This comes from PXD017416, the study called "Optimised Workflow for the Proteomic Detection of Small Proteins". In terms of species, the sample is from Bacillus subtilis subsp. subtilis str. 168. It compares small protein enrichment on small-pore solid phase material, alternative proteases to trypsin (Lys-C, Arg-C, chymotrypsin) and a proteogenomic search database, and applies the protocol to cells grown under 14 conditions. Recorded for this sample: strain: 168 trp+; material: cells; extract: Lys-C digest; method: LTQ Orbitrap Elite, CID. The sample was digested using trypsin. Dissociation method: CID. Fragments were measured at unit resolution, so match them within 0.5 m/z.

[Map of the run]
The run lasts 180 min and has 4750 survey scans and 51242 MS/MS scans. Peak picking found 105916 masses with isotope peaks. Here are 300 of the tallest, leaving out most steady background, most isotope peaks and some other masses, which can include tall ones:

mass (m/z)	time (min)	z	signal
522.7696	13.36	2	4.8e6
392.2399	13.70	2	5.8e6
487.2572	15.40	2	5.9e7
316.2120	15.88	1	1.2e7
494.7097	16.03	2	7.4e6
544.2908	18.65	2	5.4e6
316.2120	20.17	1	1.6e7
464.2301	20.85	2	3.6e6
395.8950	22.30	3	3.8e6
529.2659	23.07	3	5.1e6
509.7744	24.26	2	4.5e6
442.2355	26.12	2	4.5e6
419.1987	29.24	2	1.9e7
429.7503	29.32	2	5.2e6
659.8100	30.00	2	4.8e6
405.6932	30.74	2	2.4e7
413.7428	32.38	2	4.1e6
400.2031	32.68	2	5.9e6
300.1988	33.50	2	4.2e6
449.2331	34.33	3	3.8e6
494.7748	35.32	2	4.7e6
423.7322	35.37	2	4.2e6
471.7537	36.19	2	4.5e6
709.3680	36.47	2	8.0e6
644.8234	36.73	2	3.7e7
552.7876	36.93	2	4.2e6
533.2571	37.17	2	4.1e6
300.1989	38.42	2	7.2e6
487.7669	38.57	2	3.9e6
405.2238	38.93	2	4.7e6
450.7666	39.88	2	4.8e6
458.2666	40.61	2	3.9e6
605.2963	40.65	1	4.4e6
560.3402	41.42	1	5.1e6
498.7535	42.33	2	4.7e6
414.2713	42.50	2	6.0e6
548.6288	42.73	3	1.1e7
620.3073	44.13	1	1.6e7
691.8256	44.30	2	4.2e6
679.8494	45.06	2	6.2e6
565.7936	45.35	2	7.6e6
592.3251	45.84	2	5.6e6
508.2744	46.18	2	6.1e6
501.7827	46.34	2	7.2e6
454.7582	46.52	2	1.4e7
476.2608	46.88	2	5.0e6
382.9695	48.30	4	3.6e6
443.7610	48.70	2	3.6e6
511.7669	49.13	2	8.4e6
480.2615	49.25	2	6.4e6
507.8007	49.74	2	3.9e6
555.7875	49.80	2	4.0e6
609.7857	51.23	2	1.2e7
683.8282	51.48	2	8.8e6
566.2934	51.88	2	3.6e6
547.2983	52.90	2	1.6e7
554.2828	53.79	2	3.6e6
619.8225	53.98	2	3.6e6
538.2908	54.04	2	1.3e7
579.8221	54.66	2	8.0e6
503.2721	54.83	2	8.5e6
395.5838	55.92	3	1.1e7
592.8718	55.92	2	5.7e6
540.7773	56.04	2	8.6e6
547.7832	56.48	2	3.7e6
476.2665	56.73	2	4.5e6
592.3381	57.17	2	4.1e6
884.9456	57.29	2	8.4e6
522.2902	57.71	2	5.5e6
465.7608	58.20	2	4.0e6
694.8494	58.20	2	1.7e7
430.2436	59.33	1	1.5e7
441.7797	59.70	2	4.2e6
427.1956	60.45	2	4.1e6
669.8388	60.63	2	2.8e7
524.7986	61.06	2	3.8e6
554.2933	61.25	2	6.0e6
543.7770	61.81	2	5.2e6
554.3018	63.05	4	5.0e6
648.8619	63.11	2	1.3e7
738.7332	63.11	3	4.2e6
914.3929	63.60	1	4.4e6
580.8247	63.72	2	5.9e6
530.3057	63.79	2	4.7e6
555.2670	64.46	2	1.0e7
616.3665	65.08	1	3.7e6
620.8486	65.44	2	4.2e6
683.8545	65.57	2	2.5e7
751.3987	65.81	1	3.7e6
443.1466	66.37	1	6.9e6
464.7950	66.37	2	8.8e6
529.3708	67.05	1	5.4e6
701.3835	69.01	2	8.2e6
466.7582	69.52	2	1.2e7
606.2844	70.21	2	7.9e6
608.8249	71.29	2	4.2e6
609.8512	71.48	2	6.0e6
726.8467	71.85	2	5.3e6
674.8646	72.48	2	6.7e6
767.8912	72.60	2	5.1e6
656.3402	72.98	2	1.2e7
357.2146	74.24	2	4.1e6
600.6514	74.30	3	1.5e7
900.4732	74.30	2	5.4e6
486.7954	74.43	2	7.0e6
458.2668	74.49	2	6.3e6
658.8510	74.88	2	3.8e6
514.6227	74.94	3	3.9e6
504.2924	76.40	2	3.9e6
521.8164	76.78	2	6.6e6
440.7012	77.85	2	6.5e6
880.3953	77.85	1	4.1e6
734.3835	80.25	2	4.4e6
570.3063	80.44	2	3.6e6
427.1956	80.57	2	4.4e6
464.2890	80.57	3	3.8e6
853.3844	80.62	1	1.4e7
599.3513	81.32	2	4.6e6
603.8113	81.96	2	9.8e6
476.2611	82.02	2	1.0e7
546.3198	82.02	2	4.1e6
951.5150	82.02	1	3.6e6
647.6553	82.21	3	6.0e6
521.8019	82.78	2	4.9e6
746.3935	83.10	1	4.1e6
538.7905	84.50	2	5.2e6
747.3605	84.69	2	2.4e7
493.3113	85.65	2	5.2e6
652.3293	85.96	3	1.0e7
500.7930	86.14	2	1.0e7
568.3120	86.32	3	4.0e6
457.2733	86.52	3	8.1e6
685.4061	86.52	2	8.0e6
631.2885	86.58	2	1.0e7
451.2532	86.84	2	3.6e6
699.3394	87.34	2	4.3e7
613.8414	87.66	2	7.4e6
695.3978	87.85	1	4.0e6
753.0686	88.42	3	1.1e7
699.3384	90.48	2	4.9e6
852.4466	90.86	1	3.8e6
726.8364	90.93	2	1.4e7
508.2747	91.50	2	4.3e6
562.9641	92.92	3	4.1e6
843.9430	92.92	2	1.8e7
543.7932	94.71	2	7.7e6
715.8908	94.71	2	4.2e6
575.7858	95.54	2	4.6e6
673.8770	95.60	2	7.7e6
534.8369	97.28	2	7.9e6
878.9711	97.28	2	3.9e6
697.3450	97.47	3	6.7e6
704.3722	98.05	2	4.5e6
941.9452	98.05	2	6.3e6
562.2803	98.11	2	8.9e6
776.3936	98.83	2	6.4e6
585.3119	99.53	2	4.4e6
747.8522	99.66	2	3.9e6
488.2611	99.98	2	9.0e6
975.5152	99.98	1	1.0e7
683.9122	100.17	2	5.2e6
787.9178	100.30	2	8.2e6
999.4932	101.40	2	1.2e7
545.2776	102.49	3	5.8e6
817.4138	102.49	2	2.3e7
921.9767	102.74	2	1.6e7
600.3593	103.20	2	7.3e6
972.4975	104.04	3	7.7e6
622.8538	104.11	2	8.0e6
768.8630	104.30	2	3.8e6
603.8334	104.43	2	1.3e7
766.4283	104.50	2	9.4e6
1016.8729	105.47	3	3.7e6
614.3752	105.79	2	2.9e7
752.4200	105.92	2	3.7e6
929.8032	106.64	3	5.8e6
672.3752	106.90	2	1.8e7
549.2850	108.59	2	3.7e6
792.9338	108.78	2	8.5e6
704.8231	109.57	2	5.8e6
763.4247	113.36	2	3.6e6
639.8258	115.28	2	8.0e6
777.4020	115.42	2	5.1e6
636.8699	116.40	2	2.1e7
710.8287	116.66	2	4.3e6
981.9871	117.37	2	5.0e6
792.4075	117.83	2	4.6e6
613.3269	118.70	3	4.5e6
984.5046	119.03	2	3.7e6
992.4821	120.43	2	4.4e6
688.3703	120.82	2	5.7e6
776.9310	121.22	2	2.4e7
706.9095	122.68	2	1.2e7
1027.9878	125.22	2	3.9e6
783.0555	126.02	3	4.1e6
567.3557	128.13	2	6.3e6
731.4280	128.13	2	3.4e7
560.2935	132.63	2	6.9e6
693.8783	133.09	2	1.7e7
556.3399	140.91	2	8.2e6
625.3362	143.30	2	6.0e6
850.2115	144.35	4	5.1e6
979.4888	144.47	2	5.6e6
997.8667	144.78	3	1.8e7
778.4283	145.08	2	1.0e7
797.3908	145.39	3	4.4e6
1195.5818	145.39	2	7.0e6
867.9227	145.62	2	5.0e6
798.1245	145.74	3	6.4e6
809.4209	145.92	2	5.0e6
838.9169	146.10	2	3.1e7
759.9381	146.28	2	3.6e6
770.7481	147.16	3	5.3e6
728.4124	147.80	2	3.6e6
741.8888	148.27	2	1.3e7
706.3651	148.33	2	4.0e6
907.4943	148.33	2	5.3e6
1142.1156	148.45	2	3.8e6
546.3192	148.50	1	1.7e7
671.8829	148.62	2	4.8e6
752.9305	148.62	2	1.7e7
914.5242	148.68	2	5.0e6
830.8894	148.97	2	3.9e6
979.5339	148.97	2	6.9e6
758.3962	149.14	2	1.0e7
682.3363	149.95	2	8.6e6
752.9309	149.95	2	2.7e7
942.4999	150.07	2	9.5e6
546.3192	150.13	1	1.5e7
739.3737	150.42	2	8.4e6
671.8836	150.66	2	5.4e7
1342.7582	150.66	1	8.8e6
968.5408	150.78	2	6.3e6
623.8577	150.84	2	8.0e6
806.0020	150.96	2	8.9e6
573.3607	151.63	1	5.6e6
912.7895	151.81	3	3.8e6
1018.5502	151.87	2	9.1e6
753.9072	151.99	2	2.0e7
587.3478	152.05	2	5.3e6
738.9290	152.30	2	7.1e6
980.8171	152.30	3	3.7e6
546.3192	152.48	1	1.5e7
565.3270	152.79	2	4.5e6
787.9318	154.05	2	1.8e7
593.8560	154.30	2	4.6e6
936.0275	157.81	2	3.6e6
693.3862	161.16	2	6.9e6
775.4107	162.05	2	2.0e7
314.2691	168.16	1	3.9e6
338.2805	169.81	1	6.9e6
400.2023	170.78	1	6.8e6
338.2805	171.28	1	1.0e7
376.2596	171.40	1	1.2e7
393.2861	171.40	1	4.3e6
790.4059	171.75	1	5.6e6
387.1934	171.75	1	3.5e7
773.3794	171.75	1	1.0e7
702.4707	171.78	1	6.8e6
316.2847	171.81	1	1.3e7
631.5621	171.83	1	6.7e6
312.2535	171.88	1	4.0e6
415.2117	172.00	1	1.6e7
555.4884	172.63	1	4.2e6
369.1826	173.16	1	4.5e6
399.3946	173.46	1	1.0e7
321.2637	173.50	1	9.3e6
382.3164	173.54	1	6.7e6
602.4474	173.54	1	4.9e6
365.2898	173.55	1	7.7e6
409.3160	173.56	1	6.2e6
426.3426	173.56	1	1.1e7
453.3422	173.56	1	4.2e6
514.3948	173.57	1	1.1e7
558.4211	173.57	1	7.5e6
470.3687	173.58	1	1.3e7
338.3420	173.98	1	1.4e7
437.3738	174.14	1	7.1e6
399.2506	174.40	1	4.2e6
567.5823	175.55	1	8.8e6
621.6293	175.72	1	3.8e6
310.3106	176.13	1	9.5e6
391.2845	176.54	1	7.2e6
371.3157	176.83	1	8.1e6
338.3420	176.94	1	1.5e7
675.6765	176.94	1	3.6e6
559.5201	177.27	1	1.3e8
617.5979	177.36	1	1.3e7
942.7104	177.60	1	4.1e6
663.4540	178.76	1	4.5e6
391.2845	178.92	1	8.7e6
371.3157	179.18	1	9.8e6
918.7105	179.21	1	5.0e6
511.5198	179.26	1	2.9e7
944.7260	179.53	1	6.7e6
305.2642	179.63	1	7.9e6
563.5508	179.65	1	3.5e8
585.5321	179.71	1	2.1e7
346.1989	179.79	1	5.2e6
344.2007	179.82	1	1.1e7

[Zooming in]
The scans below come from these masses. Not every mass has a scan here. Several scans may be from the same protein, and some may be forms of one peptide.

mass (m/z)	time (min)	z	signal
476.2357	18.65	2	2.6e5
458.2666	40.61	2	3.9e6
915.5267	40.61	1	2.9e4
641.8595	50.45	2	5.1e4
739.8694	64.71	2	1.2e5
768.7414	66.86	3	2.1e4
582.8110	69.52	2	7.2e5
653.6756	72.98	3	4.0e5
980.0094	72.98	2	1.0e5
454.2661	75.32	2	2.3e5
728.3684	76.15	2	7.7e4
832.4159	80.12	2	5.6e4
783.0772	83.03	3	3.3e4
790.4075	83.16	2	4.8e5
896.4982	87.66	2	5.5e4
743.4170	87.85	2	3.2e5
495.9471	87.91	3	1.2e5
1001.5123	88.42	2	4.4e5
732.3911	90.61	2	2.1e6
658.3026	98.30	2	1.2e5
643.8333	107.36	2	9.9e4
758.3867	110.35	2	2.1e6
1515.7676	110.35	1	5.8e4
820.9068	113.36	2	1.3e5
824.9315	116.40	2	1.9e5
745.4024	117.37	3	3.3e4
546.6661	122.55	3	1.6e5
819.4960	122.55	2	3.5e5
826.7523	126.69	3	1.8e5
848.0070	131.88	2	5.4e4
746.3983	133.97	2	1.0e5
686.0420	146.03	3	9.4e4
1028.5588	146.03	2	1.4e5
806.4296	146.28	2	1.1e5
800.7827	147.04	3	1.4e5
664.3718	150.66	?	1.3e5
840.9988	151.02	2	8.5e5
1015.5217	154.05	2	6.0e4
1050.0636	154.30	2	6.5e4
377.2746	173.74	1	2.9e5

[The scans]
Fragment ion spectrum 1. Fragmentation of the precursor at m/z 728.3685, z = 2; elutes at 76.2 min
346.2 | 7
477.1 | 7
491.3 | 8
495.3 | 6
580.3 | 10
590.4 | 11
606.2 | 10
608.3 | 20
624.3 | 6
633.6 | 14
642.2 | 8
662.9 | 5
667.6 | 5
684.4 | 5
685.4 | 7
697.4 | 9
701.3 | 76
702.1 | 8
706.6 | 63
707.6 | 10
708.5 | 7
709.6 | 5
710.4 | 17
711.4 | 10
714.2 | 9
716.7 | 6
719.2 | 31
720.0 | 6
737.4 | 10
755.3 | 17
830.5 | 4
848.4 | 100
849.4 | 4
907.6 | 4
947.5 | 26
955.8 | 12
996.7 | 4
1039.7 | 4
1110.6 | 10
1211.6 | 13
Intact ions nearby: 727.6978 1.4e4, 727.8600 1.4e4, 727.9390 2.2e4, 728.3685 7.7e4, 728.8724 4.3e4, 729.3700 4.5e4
Leading candidate: MITYVFPGQGSQK [99%]
Peaks accounted for: y8+ (848.4) | y7+ (701.3) | p-H2O++ (719.2) | y9+ (947.5) | b5+ (608.3) | b6+ (755.3) | y11+ (1211.6) | b5-H2O+ (590.4) | b6-H2O+ (737.4) | y10+ (1110.6) | y11++ (606.2) | a5+ (580.3) | b4-H2O+ (491.3) | b3+ (346.2) | y7-NH3+ (684.4) | y12++ (662.9) | y8-H2O+ (830.5) | y8+ iso1 (849.4)

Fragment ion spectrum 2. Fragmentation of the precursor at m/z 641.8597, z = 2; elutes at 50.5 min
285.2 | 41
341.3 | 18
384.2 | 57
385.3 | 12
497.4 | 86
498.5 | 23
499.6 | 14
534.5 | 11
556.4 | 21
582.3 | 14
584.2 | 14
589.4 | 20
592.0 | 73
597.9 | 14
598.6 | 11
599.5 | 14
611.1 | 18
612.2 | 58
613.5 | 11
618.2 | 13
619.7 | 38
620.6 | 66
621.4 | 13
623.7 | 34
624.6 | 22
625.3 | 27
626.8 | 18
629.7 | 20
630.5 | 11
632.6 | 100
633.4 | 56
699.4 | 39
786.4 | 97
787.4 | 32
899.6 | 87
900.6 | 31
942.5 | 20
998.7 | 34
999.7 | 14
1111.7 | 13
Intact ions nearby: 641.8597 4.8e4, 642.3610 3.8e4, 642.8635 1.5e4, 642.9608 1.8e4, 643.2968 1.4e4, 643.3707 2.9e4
Leading candidate: [+43.0058]-QIVISSDRPPK [90%]
Peaks accounted for: p-H2O++ (632.6) | y7+ (786.4) | y8+ (899.6) | y4+ or b4+ (497.4) | y5+ (612.2) | b3+ (384.2) | b2+ (285.2) | y6+ (699.4) | y9+ (998.7) | y7+ iso1 (787.4) | y8+ iso1 (900.6) | y10++ or a5+ (556.4) | b8+ (942.5) | y3+ (341.3) | y9+ iso1 (999.7) | y10+ (1111.7) | b3+ iso1 (385.3)

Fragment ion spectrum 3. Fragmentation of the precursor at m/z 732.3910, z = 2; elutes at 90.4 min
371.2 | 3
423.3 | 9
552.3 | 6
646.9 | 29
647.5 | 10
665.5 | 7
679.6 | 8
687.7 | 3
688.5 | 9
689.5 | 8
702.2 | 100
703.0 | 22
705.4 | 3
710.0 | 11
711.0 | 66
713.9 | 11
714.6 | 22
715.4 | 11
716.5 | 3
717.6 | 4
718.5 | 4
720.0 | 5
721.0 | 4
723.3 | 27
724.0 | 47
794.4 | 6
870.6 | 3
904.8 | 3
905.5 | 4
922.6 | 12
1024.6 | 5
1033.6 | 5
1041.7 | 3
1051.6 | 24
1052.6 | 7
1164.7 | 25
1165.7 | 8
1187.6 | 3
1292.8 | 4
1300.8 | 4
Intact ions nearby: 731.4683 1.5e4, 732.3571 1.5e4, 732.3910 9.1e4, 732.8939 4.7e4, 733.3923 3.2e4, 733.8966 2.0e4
Leading candidate: [+43.0058]-QKLEQELEYLK [85%]
Peaks accounted for: y10++ (646.9) | p-H2O++ (723.3) | y9+ (1164.7) | y8+ (1051.6) | y7+ (922.6) | y3+ (423.3) | y9+ iso1 (1165.7) | y8+ iso1 (1052.6) | y5+ (665.5) | y4+ (552.3) | y6+ (794.4) | y8-H2O+ (1033.6) | b8-NH3+ (1024.6) | y7-NH3+ (905.5) | y10+ (1292.8) | b10-NH3+ (1300.8) | b8+ (1041.7) | b9-NH3+ (1187.6)

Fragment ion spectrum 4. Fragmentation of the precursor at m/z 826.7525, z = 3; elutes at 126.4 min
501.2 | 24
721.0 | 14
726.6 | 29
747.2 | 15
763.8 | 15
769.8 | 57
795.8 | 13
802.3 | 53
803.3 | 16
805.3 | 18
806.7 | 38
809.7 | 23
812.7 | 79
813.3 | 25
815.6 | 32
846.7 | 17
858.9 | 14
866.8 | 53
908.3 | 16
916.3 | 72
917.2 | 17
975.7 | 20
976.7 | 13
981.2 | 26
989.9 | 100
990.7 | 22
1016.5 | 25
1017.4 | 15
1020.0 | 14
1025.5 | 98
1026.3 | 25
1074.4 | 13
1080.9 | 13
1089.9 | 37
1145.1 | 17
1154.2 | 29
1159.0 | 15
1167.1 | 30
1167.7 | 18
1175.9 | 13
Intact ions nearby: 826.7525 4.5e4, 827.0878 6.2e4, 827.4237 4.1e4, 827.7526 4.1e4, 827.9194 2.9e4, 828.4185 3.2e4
Leading candidate: [+43.0058]-EEQAFVEGRVTTLENMIRNAK [80%]
Peaks accounted for: y17++ (989.9) | y18++ (1025.5) | y16++ (916.3) | y20+++ (769.8) | y15++ (866.8) | y14++ (802.3) | b20++ (1167.1) | b4+ (501.2) | y8+ (975.7) | y7+ (846.7) | y8+ iso1 (976.7) | b18++ (1074.4)

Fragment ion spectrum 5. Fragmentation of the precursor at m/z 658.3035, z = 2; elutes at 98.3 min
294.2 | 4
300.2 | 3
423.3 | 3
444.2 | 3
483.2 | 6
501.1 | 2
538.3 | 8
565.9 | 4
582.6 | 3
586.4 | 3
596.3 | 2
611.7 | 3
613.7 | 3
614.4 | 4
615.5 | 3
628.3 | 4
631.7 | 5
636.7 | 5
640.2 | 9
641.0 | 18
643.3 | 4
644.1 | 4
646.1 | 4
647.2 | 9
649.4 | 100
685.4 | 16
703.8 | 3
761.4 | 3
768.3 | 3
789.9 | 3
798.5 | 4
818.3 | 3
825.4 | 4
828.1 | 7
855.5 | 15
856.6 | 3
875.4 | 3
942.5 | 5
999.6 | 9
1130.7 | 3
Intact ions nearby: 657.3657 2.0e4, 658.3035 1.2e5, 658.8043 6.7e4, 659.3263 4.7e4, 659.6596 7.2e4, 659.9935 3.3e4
Leading candidate: QGMGSGLFDEFK [99%]
Peaks accounted for: p-H2O++ (649.4) | y5+ (685.4) | y7+ (855.5) | y9+ (999.6) | y4+ (538.3) | y8+ (942.5) | y2+ (294.2) | b7-NH3+ (614.4) | y6+ (798.5) | y10++ (565.9) | y7+ iso1 (856.6) | y10+ (1130.7) | b8-NH3+ (761.4) | b9-H2O+ (875.4) | y3+ (423.3) | b5-NH3+ (444.2) | b3-NH3+ (300.2)

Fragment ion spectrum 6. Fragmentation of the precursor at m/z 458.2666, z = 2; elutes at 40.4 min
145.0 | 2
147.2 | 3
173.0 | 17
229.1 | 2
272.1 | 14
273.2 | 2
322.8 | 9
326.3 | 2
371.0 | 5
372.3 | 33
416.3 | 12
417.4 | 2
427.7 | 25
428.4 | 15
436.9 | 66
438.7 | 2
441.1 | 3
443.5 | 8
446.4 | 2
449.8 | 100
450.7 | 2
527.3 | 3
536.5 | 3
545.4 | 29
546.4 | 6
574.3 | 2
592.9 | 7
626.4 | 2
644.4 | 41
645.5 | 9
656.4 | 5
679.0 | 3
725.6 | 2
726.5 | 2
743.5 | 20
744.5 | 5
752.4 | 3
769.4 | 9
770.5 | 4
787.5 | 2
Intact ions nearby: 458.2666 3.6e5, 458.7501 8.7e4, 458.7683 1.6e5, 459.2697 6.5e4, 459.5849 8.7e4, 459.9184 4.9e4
Leading candidate: [+43.0058]-EVVERIK [90%]
Peaks accounted for: y5+ (644.4) | y6++ (372.3) | y4+ (545.4) | y6+ (743.5) | b1+ (173.0) | b2+ (272.1) | y3+ (416.3) | y5++ (322.8) | b6+ (769.4) | y5+ iso1 (645.5) | y4+ iso1 (546.4) | y6+ iso1 (744.5) | b5+ (656.4) | b6+ iso1 (770.5) | y1+ (147.2) | b6-NH3+ (752.4) | y4-H2O+ (527.3) | y5-H2O+ (626.4) | y3+ iso1 (417.4) | a1+ (145.0)

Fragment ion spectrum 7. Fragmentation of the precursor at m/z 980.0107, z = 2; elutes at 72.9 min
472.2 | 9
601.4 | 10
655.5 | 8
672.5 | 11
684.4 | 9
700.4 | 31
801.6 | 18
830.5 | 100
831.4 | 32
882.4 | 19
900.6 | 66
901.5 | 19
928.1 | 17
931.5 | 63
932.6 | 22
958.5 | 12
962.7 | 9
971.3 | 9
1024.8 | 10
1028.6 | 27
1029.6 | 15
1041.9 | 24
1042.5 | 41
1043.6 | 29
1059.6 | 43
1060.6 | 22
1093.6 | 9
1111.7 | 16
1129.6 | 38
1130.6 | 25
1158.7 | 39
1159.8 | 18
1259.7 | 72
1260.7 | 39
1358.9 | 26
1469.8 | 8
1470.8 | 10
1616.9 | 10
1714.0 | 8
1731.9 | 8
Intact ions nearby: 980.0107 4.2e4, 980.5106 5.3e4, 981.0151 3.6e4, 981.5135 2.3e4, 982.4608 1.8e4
Leading candidate: KVDEEVTVQTPGGEMLVK [99%]
Peaks accounted for: y8+ (830.5) | y12+ (1259.7) | b8+ (900.6) | y9+ (931.5) | y10+ (1059.6) | y10-NH3+ (1042.5) | y12+ iso1 (1260.7) | y11+ (1158.7) | b10+ (1129.6) | y8+ iso1 (831.4) | b6+ (700.4) | y10-NH3+ iso1 (1043.6) | b9+ (1028.6) | y13+ (1358.9) | b10+ iso1 (1130.6) | y9+ iso1 (932.6) | y10+ iso1 (1060.6) | b8+ iso1 (901.5) | b8-H2O+ (882.4) | b7+ (801.6) | y11+ iso1 (1159.8) | b10-H2O+ (1111.7) | b9+ iso1 (1029.6) | a6+ (672.5) | b5+ (601.4) | y14-NH3+ (1470.8) | y15+ (1616.9) | p-H2O++ (971.3) | b4+ (472.2) | b14+ (1469.8) | y16+ (1731.9) | b16+ (1714.0)

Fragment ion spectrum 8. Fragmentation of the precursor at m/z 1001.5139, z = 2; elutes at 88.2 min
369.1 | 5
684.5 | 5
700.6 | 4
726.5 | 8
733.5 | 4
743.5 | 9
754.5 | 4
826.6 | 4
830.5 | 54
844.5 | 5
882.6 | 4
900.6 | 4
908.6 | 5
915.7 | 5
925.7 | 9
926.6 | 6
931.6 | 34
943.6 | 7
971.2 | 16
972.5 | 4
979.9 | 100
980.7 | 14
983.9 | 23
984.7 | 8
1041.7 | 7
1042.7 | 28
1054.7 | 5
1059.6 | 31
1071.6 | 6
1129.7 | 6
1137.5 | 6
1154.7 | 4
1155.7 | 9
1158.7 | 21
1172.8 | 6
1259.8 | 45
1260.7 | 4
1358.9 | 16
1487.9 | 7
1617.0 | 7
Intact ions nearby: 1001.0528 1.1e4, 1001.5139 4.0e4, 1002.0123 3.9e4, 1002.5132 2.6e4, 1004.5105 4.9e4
Relative to scan 7, the neutral mass is about 43.01 Da heavier. Shared peaks include that scan's y8+, y9+, y10+, y11+, y12+, y13+ and y15+. Moved by the same mass: that scan's b6+ to 743.5, b7+ to 844.5, b8+ to 943.6, b9+ to 1071.6, b10+ to 1172.8.
Leading candidate: [+43.0058]-KVDEEVTVQTPGGEMLVK [75%]; or K[+43.0058]VDEEVTVQTPGGEMLVK [15%]
Fragments explained for the first candidate: y8+ (830.5) | y12+ (1259.8) | y9+ (931.6) | y10+ (1059.6) | y10-NH3+ (1042.7) | y11+ (1158.7) | y13+ (1358.9) | b6+ (743.5) | b8-H2O+ (925.7) | b10-NH3+ (1155.7) | b6-NH3+ (726.5) | b8+ (943.6) | y10-H2O+ (1041.7) | y15+ (1617.0) | y14+ (1487.9) | b9+ (1071.6) | b10+ (1172.8) | b7+ (844.5) | a8+ (915.7) | b9-NH3+ (1054.7) | b10-H2O+ (1154.7) | b7-H2O+ (826.6) | y12+ iso1 (1260.7) | y7+ (733.5)

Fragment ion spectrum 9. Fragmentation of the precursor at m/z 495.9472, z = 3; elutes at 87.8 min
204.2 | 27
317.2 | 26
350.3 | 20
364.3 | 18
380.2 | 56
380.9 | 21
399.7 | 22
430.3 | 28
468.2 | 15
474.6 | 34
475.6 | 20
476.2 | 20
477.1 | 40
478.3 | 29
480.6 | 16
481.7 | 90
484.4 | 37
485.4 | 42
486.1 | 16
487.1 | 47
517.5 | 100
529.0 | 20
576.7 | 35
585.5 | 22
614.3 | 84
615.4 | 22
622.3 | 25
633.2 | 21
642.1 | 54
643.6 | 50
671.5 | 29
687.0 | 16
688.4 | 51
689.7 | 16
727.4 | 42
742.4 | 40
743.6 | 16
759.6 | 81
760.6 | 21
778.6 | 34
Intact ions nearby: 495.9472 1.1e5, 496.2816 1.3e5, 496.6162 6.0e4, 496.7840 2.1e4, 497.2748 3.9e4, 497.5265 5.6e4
Leading candidate: ISNDSPIAK[+43.0058]SLLGK [90%]
Peaks accounted for: y5+ (517.5) | b6+ (614.3) | y7+ (759.6) | y7++ (380.2) | b12++ (642.1) | y6+ (688.4) | y12++ (643.6) | y9++ or b9++ (485.4) | b7+ (727.4) | y6-NH3+ (671.5) | y4+ or b4+ (430.3) | y2+ (204.2) | y3+ (317.2) | b8++ (399.7) | b6+ iso1 (615.4) | b11++ (585.5) | y7+ iso1 (760.6) | b10++ or y10++ (529.0) | b7++ (364.3) | y13++ (687.0)

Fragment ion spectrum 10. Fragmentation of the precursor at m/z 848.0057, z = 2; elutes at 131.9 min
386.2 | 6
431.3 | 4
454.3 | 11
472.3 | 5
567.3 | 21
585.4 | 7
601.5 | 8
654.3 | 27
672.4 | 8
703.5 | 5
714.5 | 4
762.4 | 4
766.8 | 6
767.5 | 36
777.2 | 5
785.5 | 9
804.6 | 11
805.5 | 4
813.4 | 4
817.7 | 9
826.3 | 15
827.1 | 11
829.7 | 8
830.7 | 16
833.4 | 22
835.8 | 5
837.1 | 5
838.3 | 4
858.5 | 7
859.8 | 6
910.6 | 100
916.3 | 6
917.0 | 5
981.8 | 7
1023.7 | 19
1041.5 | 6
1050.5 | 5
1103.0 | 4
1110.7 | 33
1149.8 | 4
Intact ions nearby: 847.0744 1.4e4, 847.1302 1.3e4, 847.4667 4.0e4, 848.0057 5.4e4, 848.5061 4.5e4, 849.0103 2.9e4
Leading candidate: [+57.0215]-IAETLSIPVIGIGAGVK [65%]
Peaks accounted for: y10+ (910.6) | b7-H2O+ (767.5) | y12+ (1110.7) | b6-H2O+ or y14-H2O++ (654.3) | b5-H2O+ (567.3) | y11+ (1023.7) | b4-H2O+ (454.3) | b7+ (785.5) | b6+ (672.4) | y7+ (601.5) | b5+ (585.4) | b4+ (472.3) | y5+ (431.3) | y8+ (714.5)

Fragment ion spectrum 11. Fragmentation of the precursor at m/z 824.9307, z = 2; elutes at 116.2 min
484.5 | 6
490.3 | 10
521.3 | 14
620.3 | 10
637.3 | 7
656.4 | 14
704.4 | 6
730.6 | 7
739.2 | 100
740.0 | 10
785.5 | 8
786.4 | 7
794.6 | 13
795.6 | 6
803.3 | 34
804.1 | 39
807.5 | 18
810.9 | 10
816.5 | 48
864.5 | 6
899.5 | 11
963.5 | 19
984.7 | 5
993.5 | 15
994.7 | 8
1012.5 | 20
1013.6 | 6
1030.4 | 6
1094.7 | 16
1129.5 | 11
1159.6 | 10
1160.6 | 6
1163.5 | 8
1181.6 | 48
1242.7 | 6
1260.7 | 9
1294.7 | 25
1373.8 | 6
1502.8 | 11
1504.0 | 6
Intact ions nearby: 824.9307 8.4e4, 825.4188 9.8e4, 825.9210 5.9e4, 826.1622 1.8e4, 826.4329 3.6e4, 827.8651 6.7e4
Leading candidate: [+43.0058]-EVRIDENIFTLEK [75%]
Peaks accounted for: y12++ (739.2) | b8+ (1012.5) | y8+ (993.5) | b5+ (656.4) | b7+ (899.5) | b12+ (1502.8) | y5-NH3+ (620.3) | y4+ (490.3) | b9+ (1159.6) | b10+ (1260.7) | y8+ iso1 (994.7) | b6+ (785.5) | y5+ (637.3) | b12+ iso1 (1504.0) | b8+ iso1 (1013.6) | b11+ (1373.8) | y7+ (864.5) | b9+ iso1 (1160.6) | b10-H2O+ (1242.7)

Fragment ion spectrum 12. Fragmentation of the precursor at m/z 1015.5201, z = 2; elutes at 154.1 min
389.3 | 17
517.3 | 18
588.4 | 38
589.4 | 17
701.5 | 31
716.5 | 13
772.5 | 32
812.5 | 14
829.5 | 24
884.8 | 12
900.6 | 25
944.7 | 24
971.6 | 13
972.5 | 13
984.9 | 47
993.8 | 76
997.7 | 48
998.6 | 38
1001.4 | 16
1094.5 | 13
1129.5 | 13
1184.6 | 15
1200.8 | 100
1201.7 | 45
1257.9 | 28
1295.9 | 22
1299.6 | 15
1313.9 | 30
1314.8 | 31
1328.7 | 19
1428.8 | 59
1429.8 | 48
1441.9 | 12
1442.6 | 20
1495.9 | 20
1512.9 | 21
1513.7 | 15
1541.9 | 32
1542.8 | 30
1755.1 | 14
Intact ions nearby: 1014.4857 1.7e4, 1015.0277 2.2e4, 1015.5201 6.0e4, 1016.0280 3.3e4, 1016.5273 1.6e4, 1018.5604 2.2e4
Leading candidate: MENILDLWNQALAQIEK at M+1 [80%]; or MENILDLWN[+0.9840]QALAQIEK [5%]
Fragments explained for the first candidate: y10+ (1200.8) | y12+ (1428.8) | y12+ iso1 (1429.8) | y10+ iso1 (1201.7) | y5+ (588.4) | y13+ (1541.9) | y7+ (772.5) | y6+ (701.5) | y11+ iso1 (1314.8) | y13+ iso1 (1542.8) | y11+ (1313.9) | b10+ (1257.9) | y8+ (900.6) | b7+ (829.5) | y11-H2O+ (1295.9) | b13+ (1512.9) | b13-NH3+ (1495.9) | b11+ (1328.7) | y4+ (517.3) | y5+ iso1 (589.4) | y3+ (389.3) | b13+ iso1 (1513.7) | b7-NH3+ (812.5) | b9+ (1129.5) | b6+ (716.5) | b12+ (1441.9)

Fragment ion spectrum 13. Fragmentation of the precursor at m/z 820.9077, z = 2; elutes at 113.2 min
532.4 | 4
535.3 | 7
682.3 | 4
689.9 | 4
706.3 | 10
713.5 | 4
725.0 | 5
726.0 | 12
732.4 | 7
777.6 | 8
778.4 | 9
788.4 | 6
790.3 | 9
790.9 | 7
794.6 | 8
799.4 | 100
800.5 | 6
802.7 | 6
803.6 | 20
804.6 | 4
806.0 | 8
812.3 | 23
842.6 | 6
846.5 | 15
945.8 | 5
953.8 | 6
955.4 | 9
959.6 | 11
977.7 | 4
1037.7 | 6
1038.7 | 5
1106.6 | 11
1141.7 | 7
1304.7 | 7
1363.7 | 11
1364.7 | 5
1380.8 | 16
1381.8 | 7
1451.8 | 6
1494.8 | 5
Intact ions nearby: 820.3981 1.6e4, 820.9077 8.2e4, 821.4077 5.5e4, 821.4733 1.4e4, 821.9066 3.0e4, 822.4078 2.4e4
Leading candidate: [+43.0058]-FTNEFINSIRDNK [85%]
Peaks accounted for: p-H2O++ (812.3) | b11+ (1380.8) | y7+ (846.5) | y12++ (726.0) | b11-NH3+ (1363.7) | y9+ (1106.6) | y8+ (959.6) | b6-NH3+ (778.4) | y6+ (732.4) | b11+ iso1 (1381.8) | b4+ (535.3) | b11-NH3+ iso1 (1364.7) | b12+ (1494.8) | y4+ (532.4) | b5+ (682.3)

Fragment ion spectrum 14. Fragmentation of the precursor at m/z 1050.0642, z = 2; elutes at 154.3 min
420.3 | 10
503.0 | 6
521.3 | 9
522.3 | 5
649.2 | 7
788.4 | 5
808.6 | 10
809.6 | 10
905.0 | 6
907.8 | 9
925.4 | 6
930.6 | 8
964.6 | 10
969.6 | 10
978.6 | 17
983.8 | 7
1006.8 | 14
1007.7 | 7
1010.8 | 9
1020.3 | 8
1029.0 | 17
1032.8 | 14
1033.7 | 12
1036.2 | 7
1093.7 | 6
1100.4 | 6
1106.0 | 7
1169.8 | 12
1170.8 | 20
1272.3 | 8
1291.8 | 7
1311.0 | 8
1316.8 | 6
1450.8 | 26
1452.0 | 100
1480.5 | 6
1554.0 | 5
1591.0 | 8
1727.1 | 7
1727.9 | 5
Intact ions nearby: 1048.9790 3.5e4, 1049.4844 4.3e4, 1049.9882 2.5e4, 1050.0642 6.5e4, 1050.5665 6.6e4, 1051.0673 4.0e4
Leading candidate: [+43.0058]-TQFTQPALYVVNALSYLK [40%]
Peaks accounted for: y13+ (1450.8) | y9+ (1006.8) | y10+ (1169.8) | b3+ (420.3) | y7+ (808.6) | y8+ (907.8) | b4+ (521.3) | b8+ (930.6) | y9+ iso1 (1007.7) | b11+ (1291.8) | b9+ (1093.7)

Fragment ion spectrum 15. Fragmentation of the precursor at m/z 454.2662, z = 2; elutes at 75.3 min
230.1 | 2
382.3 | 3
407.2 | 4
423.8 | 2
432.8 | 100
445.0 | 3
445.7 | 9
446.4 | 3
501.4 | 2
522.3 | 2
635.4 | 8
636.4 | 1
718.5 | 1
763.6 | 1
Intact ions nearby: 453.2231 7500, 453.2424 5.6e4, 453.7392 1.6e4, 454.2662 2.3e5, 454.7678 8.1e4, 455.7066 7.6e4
Leading candidate: [+43.0058]-TKLDFLK [90%]
Peaks accounted for: y5+ (635.4) | y3+ (407.2) | y6++ (382.3) | y4+ (522.3) | b4+ (501.4) | y5+ iso1 (636.4)

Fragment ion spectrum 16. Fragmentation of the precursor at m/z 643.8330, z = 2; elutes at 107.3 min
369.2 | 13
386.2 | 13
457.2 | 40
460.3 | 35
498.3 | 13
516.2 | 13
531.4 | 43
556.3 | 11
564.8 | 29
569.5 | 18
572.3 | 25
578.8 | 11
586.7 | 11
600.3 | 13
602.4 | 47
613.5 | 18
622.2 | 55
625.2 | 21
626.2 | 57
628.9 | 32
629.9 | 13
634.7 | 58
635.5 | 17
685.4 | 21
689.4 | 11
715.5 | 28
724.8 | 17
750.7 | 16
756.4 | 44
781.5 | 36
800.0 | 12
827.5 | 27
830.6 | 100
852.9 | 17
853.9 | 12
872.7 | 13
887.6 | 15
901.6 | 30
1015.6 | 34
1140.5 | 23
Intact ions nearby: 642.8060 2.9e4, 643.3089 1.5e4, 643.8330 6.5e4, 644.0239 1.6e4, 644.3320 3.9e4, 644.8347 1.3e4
Leading candidate: [+43.0058]-DINADLAAEALK [85%]
Peaks accounted for: y8+ (830.6) | p-H2O++ (634.7) | y6+ (602.4) | b7+ (756.4) | y5+ (531.4) | b4+ (457.2) | y4+ (460.3) | y10+ (1015.6) | y9+ (901.6) | y11++ (564.8) | y7+ (715.5) | b8+ (827.5) | b5+ (572.3) | b11+ (1140.5) | b6+ (685.4) | b3+ (386.2) | b3-NH3+ (369.2)

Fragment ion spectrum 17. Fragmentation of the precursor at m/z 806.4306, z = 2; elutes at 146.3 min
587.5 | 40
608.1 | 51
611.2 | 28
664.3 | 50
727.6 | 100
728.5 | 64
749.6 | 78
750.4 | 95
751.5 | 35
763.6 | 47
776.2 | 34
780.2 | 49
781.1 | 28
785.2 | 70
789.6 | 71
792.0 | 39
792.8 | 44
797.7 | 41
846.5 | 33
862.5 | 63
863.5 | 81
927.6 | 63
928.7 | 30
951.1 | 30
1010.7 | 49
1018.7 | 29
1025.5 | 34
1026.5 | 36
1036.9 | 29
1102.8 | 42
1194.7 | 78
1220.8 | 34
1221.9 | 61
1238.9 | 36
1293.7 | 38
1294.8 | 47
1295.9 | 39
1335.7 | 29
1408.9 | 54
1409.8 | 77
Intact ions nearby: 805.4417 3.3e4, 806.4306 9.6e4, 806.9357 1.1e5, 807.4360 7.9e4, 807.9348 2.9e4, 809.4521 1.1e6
Leading candidate: [+43.0058]-AYNPLFIYGGVGLGK [85%]
Peaks accounted for: y8+ (750.4) | y9+ (863.5) | b6+ or y14++ (749.6) | b7+ (862.5) | b13+ (1408.9) | y10+ (1010.7) | p-H2O++ (797.7) | y7+ (587.5) | b11+ (1238.9) | y8+ iso1 (751.5) | b8+ (1025.5) | y12+ (1220.8) | y12++ (611.2)

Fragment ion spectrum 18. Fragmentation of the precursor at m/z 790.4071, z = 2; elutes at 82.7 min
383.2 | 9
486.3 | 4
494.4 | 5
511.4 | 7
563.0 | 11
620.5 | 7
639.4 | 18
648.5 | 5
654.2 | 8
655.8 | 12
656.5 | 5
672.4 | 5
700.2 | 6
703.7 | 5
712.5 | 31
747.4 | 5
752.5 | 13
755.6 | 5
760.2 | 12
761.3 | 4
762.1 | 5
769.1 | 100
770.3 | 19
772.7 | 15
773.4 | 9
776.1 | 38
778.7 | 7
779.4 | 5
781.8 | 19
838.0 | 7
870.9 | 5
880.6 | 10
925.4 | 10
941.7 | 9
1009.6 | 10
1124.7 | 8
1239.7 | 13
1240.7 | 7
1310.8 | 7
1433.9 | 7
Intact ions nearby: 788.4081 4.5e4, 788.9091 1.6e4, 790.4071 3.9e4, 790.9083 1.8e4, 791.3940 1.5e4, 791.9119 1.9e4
Leading candidate: [+43.0058]-LLADDEQLQQHVK [90%]
Peaks accounted for: y12++ (712.5) | p-H2O++ (781.8) | y5+ (639.4) | y10+ (1239.7) | y6+ (752.5) | y11++ (655.8) | y9++ (563.0) | y8+ (1009.6) | y7+ (880.6) | y3+ (383.2) | b8+ (941.7) | y9+ (1124.7) | y11+ (1310.8) | y4+ (511.4) | y10+ iso1 (1240.7) | b12+ (1433.9) | y10++ (620.5) | y4-NH3+ (494.4) | a6+ (672.4)

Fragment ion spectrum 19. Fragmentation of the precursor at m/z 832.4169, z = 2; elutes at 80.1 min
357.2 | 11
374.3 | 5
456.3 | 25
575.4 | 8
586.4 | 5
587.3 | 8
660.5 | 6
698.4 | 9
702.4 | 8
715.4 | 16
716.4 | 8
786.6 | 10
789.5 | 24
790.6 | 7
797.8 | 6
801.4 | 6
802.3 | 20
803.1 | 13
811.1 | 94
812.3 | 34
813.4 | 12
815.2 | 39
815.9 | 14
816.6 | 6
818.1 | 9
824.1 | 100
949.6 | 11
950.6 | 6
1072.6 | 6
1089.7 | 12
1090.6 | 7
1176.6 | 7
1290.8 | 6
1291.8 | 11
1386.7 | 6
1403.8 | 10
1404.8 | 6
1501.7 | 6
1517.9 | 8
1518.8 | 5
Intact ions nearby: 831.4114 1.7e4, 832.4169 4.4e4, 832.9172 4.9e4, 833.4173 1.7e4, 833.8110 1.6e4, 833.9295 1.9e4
Leading candidate: [+43.0058]-RLC[+57.0215]LENPYSNLNK [70%]
Peaks accounted for: b3-NH3+ (456.3) | b5+ (715.4) | b8+ (1089.7) | y8+ (949.6) | b11+ (1403.8) | b5-NH3+ (698.4) | y5+ (575.4) | b11++ (702.4) | b5+ iso1 (716.4) | b12+ (1517.9) | b8+ iso1 (1090.6) | b9+ (1176.6) | b10+ (1290.8) | y8+ iso1 (950.6) | b11+ iso1 (1404.8) | b11-NH3+ (1386.7) | b8-NH3+ (1072.6) | y3+ (374.3) | b4+ (586.4) | b12+ iso1 (1518.8)

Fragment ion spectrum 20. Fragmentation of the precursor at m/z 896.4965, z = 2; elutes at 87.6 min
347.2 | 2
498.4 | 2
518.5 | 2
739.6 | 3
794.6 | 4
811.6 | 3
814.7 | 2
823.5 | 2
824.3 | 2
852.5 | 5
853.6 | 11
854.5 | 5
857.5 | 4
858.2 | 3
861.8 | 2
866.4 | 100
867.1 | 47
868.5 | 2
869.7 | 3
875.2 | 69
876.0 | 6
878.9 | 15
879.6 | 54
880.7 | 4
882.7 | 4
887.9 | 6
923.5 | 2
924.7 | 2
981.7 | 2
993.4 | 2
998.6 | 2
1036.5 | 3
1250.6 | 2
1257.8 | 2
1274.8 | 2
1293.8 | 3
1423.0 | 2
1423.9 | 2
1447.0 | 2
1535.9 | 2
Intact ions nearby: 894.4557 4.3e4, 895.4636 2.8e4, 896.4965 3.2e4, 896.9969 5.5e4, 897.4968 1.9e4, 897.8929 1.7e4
Leading candidate: QKLEQELEYLK[+43.0058]TVK [40%]
Peaks accounted for: b7-NH3+ (852.5) | y6+ (794.6) | b6-NH3+ (739.6) | y10+ (1293.8) | b7+ (869.7) | b8+ (998.6) | y12+ (1535.9) | b10+ (1274.8) | y4+ (518.5) | y7+ (923.5) | b10-NH3+ (1257.8) | y3+ (347.2)

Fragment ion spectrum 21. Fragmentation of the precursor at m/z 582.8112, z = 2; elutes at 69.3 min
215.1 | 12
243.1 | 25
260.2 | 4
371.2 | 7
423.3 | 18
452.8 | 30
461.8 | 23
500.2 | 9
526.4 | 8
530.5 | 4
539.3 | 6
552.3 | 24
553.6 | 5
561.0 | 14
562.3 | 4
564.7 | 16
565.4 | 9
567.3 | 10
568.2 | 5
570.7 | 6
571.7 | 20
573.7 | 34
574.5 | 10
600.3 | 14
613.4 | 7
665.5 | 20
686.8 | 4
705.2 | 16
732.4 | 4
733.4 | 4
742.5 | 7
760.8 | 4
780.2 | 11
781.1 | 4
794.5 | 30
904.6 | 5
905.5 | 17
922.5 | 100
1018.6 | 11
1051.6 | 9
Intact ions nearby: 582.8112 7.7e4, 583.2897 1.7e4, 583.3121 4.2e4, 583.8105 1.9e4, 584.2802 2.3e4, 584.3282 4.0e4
Against scan 3, the neutral mass is about 299.16 Da lighter. Recurring here: scan 3's y3+, y4+, y5+, y6+, y7+ and y8+. Moved by the same mass: scan 3's b8+ to 742.5 (b6+ here).
Leading candidate: LEQELEYLK [99%]
Peaks accounted for: y7+ (922.5) | p-H2O++ (573.7) | y6+ (794.5) | y7-H2O++ (452.8) | b2+ (243.1) | y4+ (552.3) | y7++ (461.8) | y5+ (665.5) | y3+ (423.3) | b7+ (905.5) | a2+ (215.1) | b8+ (1018.6) | y8+ (1051.6) | b4+ (500.2) | y8++ (526.4) | b5+ (613.4) | b3+ (371.2) | b6+ (742.5) | y7-H2O+ (904.6) | y2+ (260.2)

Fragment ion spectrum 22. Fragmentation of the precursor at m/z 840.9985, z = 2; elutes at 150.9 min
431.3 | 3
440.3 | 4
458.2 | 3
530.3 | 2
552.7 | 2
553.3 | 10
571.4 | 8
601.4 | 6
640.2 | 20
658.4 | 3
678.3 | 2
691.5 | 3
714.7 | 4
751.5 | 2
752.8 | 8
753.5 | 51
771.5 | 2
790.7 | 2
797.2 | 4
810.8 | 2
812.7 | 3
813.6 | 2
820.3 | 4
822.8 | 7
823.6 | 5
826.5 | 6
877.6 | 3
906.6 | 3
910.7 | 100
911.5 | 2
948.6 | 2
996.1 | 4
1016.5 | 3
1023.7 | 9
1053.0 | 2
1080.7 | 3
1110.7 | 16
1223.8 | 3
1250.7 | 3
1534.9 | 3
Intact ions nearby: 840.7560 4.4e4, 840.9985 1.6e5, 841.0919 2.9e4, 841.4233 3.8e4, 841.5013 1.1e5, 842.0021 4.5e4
Leading candidate: [+43.0058]-IAETLSIPVIGIGAGVK [80%]
Peaks accounted for: y10+ (910.7) | b7-H2O+ (753.5) | b6-H2O+ (640.2) | y12+ (1110.7) | b5-H2O+ (553.3) | y11+ (1023.7) | b5+ (571.4) | y7+ (601.4) | b4-H2O+ (440.3) | b6+ (658.4) | y13+ (1223.8) | b4+ (458.2) | y5+ (431.3) | b10+ (1080.7) | b12+ (1250.7) | b16+ (1534.9) | b7+ (771.5) | y10+ iso1 (911.5)

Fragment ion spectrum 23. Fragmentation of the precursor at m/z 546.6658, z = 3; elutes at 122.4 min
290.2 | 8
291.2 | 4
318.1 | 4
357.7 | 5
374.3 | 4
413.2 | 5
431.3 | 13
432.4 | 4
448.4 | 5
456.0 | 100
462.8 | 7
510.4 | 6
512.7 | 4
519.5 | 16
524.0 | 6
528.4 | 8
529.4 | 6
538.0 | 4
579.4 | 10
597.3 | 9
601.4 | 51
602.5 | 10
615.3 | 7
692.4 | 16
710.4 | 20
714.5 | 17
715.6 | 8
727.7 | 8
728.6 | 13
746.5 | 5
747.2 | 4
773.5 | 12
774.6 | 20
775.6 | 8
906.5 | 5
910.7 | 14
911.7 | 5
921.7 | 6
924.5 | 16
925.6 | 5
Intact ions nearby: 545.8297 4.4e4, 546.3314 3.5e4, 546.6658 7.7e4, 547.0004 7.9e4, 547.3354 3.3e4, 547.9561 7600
Leading candidate: IAETLSIPVIGIGAGVK [99%]
Peaks accounted for: y10++ (456.0) | y7+ (601.4) | y8+ (714.5) | b9+ (924.5) | b10++ (519.5) | y10+ (910.7) | b7+ (728.6) | y5+ (431.3) | y7+ iso1 (602.5) | b6-H2O+ (597.3) | y15++ (727.7) | b5+ (528.4) | y8+ iso1 (715.6) | b9++ (462.8) | b6+ (615.3) | b9+ iso1 (925.6) | y8++ (357.7) | b16++ (746.5) | y10+ iso1 (911.7) | y5+ iso1 (432.4) | y4+ (374.3)

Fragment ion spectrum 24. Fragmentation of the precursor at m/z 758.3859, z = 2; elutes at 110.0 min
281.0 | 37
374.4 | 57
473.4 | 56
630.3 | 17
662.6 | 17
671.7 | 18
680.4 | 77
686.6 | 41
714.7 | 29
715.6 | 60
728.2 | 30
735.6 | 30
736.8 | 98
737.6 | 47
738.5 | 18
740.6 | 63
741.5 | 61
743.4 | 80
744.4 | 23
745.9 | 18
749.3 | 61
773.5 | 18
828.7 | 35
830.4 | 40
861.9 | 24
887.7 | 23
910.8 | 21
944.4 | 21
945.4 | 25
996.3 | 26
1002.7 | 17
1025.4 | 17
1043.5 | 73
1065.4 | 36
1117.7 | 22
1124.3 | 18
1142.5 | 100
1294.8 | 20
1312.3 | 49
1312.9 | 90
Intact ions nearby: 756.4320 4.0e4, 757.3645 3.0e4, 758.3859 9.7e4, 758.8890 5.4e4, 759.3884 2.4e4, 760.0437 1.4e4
Leading candidate: [+43.0058]-IIEDDGGSNVVGLGK [90%]
Peaks accounted for: b11+ (1142.5) | b13+ (1312.9) | b7+ (743.4) | y14++ (680.4) | b10+ (1043.5) | p-H2O++ (749.3) | y4+ (374.4) | y5+ (473.4) | y7+ (686.6) | y9+ or b8+ (830.4) | y10+ (887.7) | b7+ iso1 (744.4) | y12+ (1117.7) | b9+ (944.4) | b13-H2O+ (1294.8) | y8+ (773.5) | y14-H2O++ (671.7) | y11+ (1002.7) | b10-H2O+ (1025.4)

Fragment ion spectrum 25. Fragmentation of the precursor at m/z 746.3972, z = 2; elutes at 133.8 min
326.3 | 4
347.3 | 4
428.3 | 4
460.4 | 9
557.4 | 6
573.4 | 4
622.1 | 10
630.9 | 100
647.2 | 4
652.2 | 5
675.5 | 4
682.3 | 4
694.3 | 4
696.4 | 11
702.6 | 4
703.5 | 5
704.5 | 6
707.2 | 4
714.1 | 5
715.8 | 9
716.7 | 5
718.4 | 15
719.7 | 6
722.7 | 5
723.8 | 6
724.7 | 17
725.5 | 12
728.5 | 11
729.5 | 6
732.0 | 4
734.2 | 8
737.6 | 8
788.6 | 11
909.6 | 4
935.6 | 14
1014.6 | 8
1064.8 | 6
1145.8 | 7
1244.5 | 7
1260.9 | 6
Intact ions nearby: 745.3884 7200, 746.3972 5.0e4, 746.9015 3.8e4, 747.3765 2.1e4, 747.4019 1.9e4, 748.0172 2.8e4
Leading candidate: [+43.0058]-GMPVEFNTLIVTK [85%]
Peaks accounted for: y11++ (630.9) | y8+ (935.6) | y12++ (696.4) | y7+ (788.6) | y11-H2O++ (622.1) | y4+ (460.4) | p-H2O++ (737.6) | b9-H2O+ (1014.6) | y9+ (1064.8) | y11+ (1260.9) | b6+ (704.5) | b5+ (557.4) | y3+ (347.3) | b4+ (428.3)

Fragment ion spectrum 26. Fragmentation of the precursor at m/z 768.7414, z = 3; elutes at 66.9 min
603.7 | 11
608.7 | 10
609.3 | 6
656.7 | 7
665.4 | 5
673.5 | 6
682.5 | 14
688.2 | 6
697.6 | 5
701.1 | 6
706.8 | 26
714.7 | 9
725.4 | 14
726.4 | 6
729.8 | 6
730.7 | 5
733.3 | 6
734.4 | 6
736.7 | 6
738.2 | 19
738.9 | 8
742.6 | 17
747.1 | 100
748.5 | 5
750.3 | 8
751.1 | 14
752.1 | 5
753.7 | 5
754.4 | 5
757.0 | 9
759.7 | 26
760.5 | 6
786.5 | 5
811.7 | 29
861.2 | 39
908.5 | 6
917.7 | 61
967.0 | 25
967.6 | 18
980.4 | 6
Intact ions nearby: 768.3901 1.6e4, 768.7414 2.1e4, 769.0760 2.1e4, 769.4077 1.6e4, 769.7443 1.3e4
Leading candidate: ADGQVLVYHDIIGHGVERTPK [90%]
Peaks accounted for: y16++ (917.7) | y15++ (861.2) | y14++ (811.7) | y17++ (967.0) | b14-H2O++ (751.1) | y13++ (729.8) | b7-H2O+ (665.4) | y7+ (786.5)

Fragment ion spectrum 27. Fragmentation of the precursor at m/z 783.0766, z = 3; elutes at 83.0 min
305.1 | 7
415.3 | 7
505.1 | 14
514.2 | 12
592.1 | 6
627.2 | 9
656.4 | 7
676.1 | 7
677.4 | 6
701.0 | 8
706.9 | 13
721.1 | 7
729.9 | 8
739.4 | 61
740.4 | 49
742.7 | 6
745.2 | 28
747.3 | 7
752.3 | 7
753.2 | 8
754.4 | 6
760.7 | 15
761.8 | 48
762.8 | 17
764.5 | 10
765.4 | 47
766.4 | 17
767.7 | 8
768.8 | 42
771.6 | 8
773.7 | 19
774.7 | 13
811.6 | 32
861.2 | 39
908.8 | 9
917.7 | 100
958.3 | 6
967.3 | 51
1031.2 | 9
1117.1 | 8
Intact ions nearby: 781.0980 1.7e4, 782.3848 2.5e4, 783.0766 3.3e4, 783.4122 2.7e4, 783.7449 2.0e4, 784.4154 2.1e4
Leading candidate: [+43.0058]-ADGQVLVYHDIIGHGVERTPK [35%]
Peaks accounted for: y16++ (917.7) | y17++ (967.3) | y15++ (861.2) | y14++ (811.6) | y20+++ (745.2) | y19+++ (706.9) | b5+ (514.2) | y18++ (1031.2) | b6+ (627.2) | y13++ (729.9) | y20++ (1117.1) | b4+ (415.3)

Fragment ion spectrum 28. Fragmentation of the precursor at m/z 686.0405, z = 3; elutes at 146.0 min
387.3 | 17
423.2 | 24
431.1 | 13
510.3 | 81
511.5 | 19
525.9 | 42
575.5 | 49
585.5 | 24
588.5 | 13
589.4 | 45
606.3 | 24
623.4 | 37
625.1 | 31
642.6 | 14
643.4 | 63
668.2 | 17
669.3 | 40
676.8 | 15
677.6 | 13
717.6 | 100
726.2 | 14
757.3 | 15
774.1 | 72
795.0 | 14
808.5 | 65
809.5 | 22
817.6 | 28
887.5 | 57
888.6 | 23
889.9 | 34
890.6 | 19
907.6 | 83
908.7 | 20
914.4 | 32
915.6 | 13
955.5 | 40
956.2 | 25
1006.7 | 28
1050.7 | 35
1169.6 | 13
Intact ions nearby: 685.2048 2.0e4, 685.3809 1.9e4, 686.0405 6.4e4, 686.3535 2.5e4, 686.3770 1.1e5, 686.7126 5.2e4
Leading candidate: TQFTQPALYVVNALSYLK [99%]
Peaks accounted for: b13++ (717.6) | y8+ (907.6) | y4+ (510.3) | b14++ (774.1) | y7+ (808.5) | b8+ (887.5) | b10++ (575.5) | b9++ (525.9) | b17++ (955.5) | y5+ (623.4) | b9+ (1050.7) | b16-H2O++ (889.9) | y16++ (914.4) | b11++ (625.1) | y9+ (1006.7) | b15++ (817.6) | y3+ (423.2) | b5+ (606.3) | y10++ (585.5) | b8+ iso1 (888.6) | y7+ iso1 (809.5) | y8+ iso1 (908.7) | y4+ iso1 (511.5) | b7-NH3+ (757.3) | y13++ (726.2) | y10+ (1169.6)

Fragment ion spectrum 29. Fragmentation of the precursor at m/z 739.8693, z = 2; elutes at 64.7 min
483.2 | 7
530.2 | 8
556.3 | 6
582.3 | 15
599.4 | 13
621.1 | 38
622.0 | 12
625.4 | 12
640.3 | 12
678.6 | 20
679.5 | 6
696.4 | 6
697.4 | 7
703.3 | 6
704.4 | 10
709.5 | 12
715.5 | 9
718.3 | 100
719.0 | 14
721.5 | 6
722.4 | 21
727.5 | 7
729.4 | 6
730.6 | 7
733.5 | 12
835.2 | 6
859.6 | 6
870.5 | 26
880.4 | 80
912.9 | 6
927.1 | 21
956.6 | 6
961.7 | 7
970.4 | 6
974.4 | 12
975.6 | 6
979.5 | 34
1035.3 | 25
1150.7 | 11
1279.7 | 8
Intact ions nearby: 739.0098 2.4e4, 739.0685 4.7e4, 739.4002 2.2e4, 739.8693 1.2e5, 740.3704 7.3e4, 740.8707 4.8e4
Leading candidate: AQEK[+43.0058]VFPMTAEGK [90%]
Peaks accounted for: y8+ (880.4) | y9+ (979.5) | b5-NH3+ (582.3) | b5+ (599.4) | y11++ (640.3) | b8+ (974.4) | y7+ (733.5) | y10+ (1150.7) | y12++ (704.4) | y7-H2O+ (715.5) | y11+ (1279.7) | y9-H2O+ (961.7) | b4-NH3+ (483.2) | b8+ iso1 (975.6) | b6-NH3+ (729.4) | b8-H2O+ (956.6)

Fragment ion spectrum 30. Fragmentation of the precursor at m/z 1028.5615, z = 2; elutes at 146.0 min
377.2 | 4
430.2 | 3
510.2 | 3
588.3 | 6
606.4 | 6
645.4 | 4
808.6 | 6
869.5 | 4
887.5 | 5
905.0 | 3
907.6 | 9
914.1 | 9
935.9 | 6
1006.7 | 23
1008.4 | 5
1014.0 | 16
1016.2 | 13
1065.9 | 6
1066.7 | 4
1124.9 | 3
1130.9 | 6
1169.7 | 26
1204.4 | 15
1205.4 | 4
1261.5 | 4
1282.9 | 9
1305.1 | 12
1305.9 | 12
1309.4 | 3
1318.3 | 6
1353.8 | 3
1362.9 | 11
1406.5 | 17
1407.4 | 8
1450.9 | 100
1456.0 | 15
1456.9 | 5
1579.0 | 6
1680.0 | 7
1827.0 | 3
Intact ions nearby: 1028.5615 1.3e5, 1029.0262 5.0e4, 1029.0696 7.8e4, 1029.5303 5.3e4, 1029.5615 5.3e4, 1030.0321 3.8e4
The same neutral mass as scan 28, in a different charge state and at about the same time. The peaks in common include that scan's b5+, b8+, y7+, y8+, y9+, y10+ and y16++.
Leading candidate: TQFTQPALYVVNALSYLK [99%]
Peaks accounted for: y13+ (1450.9) | y10+ (1169.7) | y9+ (1006.7) | b12+ (1362.9) | y16++ (914.1) | y8+ (907.6) | y11+ (1282.9) | y15+ (1680.0) | y14+ (1579.0) | b5+ (606.4) | b5-H2O+ (588.3) | y7+ (808.6) | b8+ (887.5) | b8-H2O+ (869.5) | b3+ (377.2) | y12+ (1353.8) | y16+ (1827.0)

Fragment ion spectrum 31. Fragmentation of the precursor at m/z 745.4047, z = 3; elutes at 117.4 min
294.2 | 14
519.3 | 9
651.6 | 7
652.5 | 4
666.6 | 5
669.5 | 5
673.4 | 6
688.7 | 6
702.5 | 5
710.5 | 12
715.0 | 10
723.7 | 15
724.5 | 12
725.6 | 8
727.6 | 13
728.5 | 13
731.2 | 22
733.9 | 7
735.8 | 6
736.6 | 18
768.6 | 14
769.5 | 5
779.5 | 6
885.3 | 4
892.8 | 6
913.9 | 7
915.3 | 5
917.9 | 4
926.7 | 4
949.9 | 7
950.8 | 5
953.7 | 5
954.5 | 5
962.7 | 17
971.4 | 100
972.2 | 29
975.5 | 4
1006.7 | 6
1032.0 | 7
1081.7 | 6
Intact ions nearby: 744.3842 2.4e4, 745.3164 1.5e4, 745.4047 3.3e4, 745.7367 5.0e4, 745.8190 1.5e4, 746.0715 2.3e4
Leading candidate: [+43.0058]-EIQRVVGQQFNIKLEDFK [85%]
Peaks accounted for: b16++ (971.4) | y2+ (294.2) | b6+ (768.6) | b12++ (728.5) | y17++ (1032.0) | b15++ (913.9) | y7+ (892.8) | y8+ (1006.7) | b9+ (1081.7) | y6+ (779.5) | b8+ (953.7) | b6+ iso1 (769.5) | b5+ (669.5) | y16++ (975.5)

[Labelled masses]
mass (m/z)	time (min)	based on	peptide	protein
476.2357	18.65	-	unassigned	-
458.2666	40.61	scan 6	[+43.0058]-EVVERIK	greA
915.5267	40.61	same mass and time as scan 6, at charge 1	[+43.0058]-EVVERIK	greA
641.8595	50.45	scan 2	[+43.0058]-QIVISSDRPPK	dnaA
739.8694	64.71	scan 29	AQEK[+43.0058]VFPMTAEGK	greA
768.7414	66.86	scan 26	ADGQVLVYHDIIGHGVERTPK	panB
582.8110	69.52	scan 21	LEQELEYLK	greA
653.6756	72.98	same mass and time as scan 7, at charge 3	KVDEEVTVQTPGGEMLVK	greA
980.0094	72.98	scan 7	KVDEEVTVQTPGGEMLVK	greA
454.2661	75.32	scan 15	[+43.0058]-TKLDFLK	panB
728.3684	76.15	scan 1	MITYVFPGQGSQK	pksC
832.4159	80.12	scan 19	[+43.0058]-RLC[+57.0215]LENPYSNLNK (uncertain)	pksC, if the peptide is right
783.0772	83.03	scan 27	[+43.0058]-ADGQVLVYHDIIGHGVERTPK (only a guess)	panB, if the peptide is right
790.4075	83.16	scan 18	[+43.0058]-LLADDEQLQQHVK	dnaA
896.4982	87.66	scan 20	QKLEQELEYLK[+43.0058]TVK (only a guess)	greA, if the peptide is right
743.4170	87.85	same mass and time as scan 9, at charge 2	ISNDSPIAK[+43.0058]SLLGK	greA
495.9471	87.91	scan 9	ISNDSPIAK[+43.0058]SLLGK	greA
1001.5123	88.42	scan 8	[+43.0058]-KVDEEVTVQTPGGEMLVK (site uncertain)	greA
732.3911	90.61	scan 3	[+43.0058]-QKLEQELEYLK	greA
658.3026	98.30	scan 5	QGMGSGLFDEFK	pksC
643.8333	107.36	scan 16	[+43.0058]-DINADLAAEALK	dnaA
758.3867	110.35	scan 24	[+43.0058]-IIEDDGGSNVVGLGK	greA
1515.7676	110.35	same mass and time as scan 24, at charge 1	[+43.0058]-IIEDDGGSNVVGLGK	greA
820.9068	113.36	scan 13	[+43.0058]-FTNEFINSIRDNK	dnaA
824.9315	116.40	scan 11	[+43.0058]-EVRIDENIFTLEK (uncertain)	ytmB, if the peptide is right
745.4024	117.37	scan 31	[+43.0058]-EIQRVVGQQFNIKLEDFK	dnaA
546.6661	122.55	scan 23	IAETLSIPVIGIGAGVK	panB
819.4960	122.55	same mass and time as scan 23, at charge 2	IAETLSIPVIGIGAGVK	panB
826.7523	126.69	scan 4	[+43.0058]-EEQAFVEGRVTTLENMIRNAK (uncertain)	greA, if the peptide is right
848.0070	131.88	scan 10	[+57.0215]-IAETLSIPVIGIGAGVK (uncertain)	panB, if the peptide is right
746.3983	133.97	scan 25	[+43.0058]-GMPVEFNTLIVTK	ytmB
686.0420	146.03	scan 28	TQFTQPALYVVNALSYLK	pksC
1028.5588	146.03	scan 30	TQFTQPALYVVNALSYLK	pksC
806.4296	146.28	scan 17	[+43.0058]-AYNPLFIYGGVGLGK	dnaA
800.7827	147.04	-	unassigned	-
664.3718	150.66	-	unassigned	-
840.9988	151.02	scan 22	[+43.0058]-IAETLSIPVIGIGAGVK (uncertain)	panB, if the peptide is right
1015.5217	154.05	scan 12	MENILDLWNQALAQIEK at M+1 (modification uncertain)	dnaA
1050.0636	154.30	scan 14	[+43.0058]-TQFTQPALYVVNALSYLK (only a guess)	pksC, if the peptide is right
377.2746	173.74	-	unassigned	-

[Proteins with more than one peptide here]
- Scans 1, 5, 28 and 30: 3 peptides of Polyketide biosynthesis malonyl CoA-acyl carrier protein transacylase PksC (pksC, O34825). These scans cover residues 1-25 and 54-71 of its 288 residues. Scans 14 and 19 may belong here too.
- Scans 2, 12, 13, 16, 17, 18 and 31: 7 peptides of Chromosomal replication initiator protein DnaA (dnaA, P05648). These scans cover residues 1-17, 143-157, 185-197, 242-252, 332-343, 358-375 and 427-439 of its 446 residues.
- Scans 3, 6, 7, 8, 9, 21, 24 and 29: 7 peptides of Transcription elongation factor GreA (greA, P80240). These scans cover residues 2-25, 31-37, 77-91 and 121-152 of its 157 residues. Scans 4 and 20 may belong here too.
- Scans 15, 23 and 26: 3 peptides of 3-methyl-2-oxobutanoate hydroxymethyltransferase (panB, P52996). These scans cover residues 3-9 and 191-228 of its 277 residues. Scans 10, 22 and 27 may belong here too.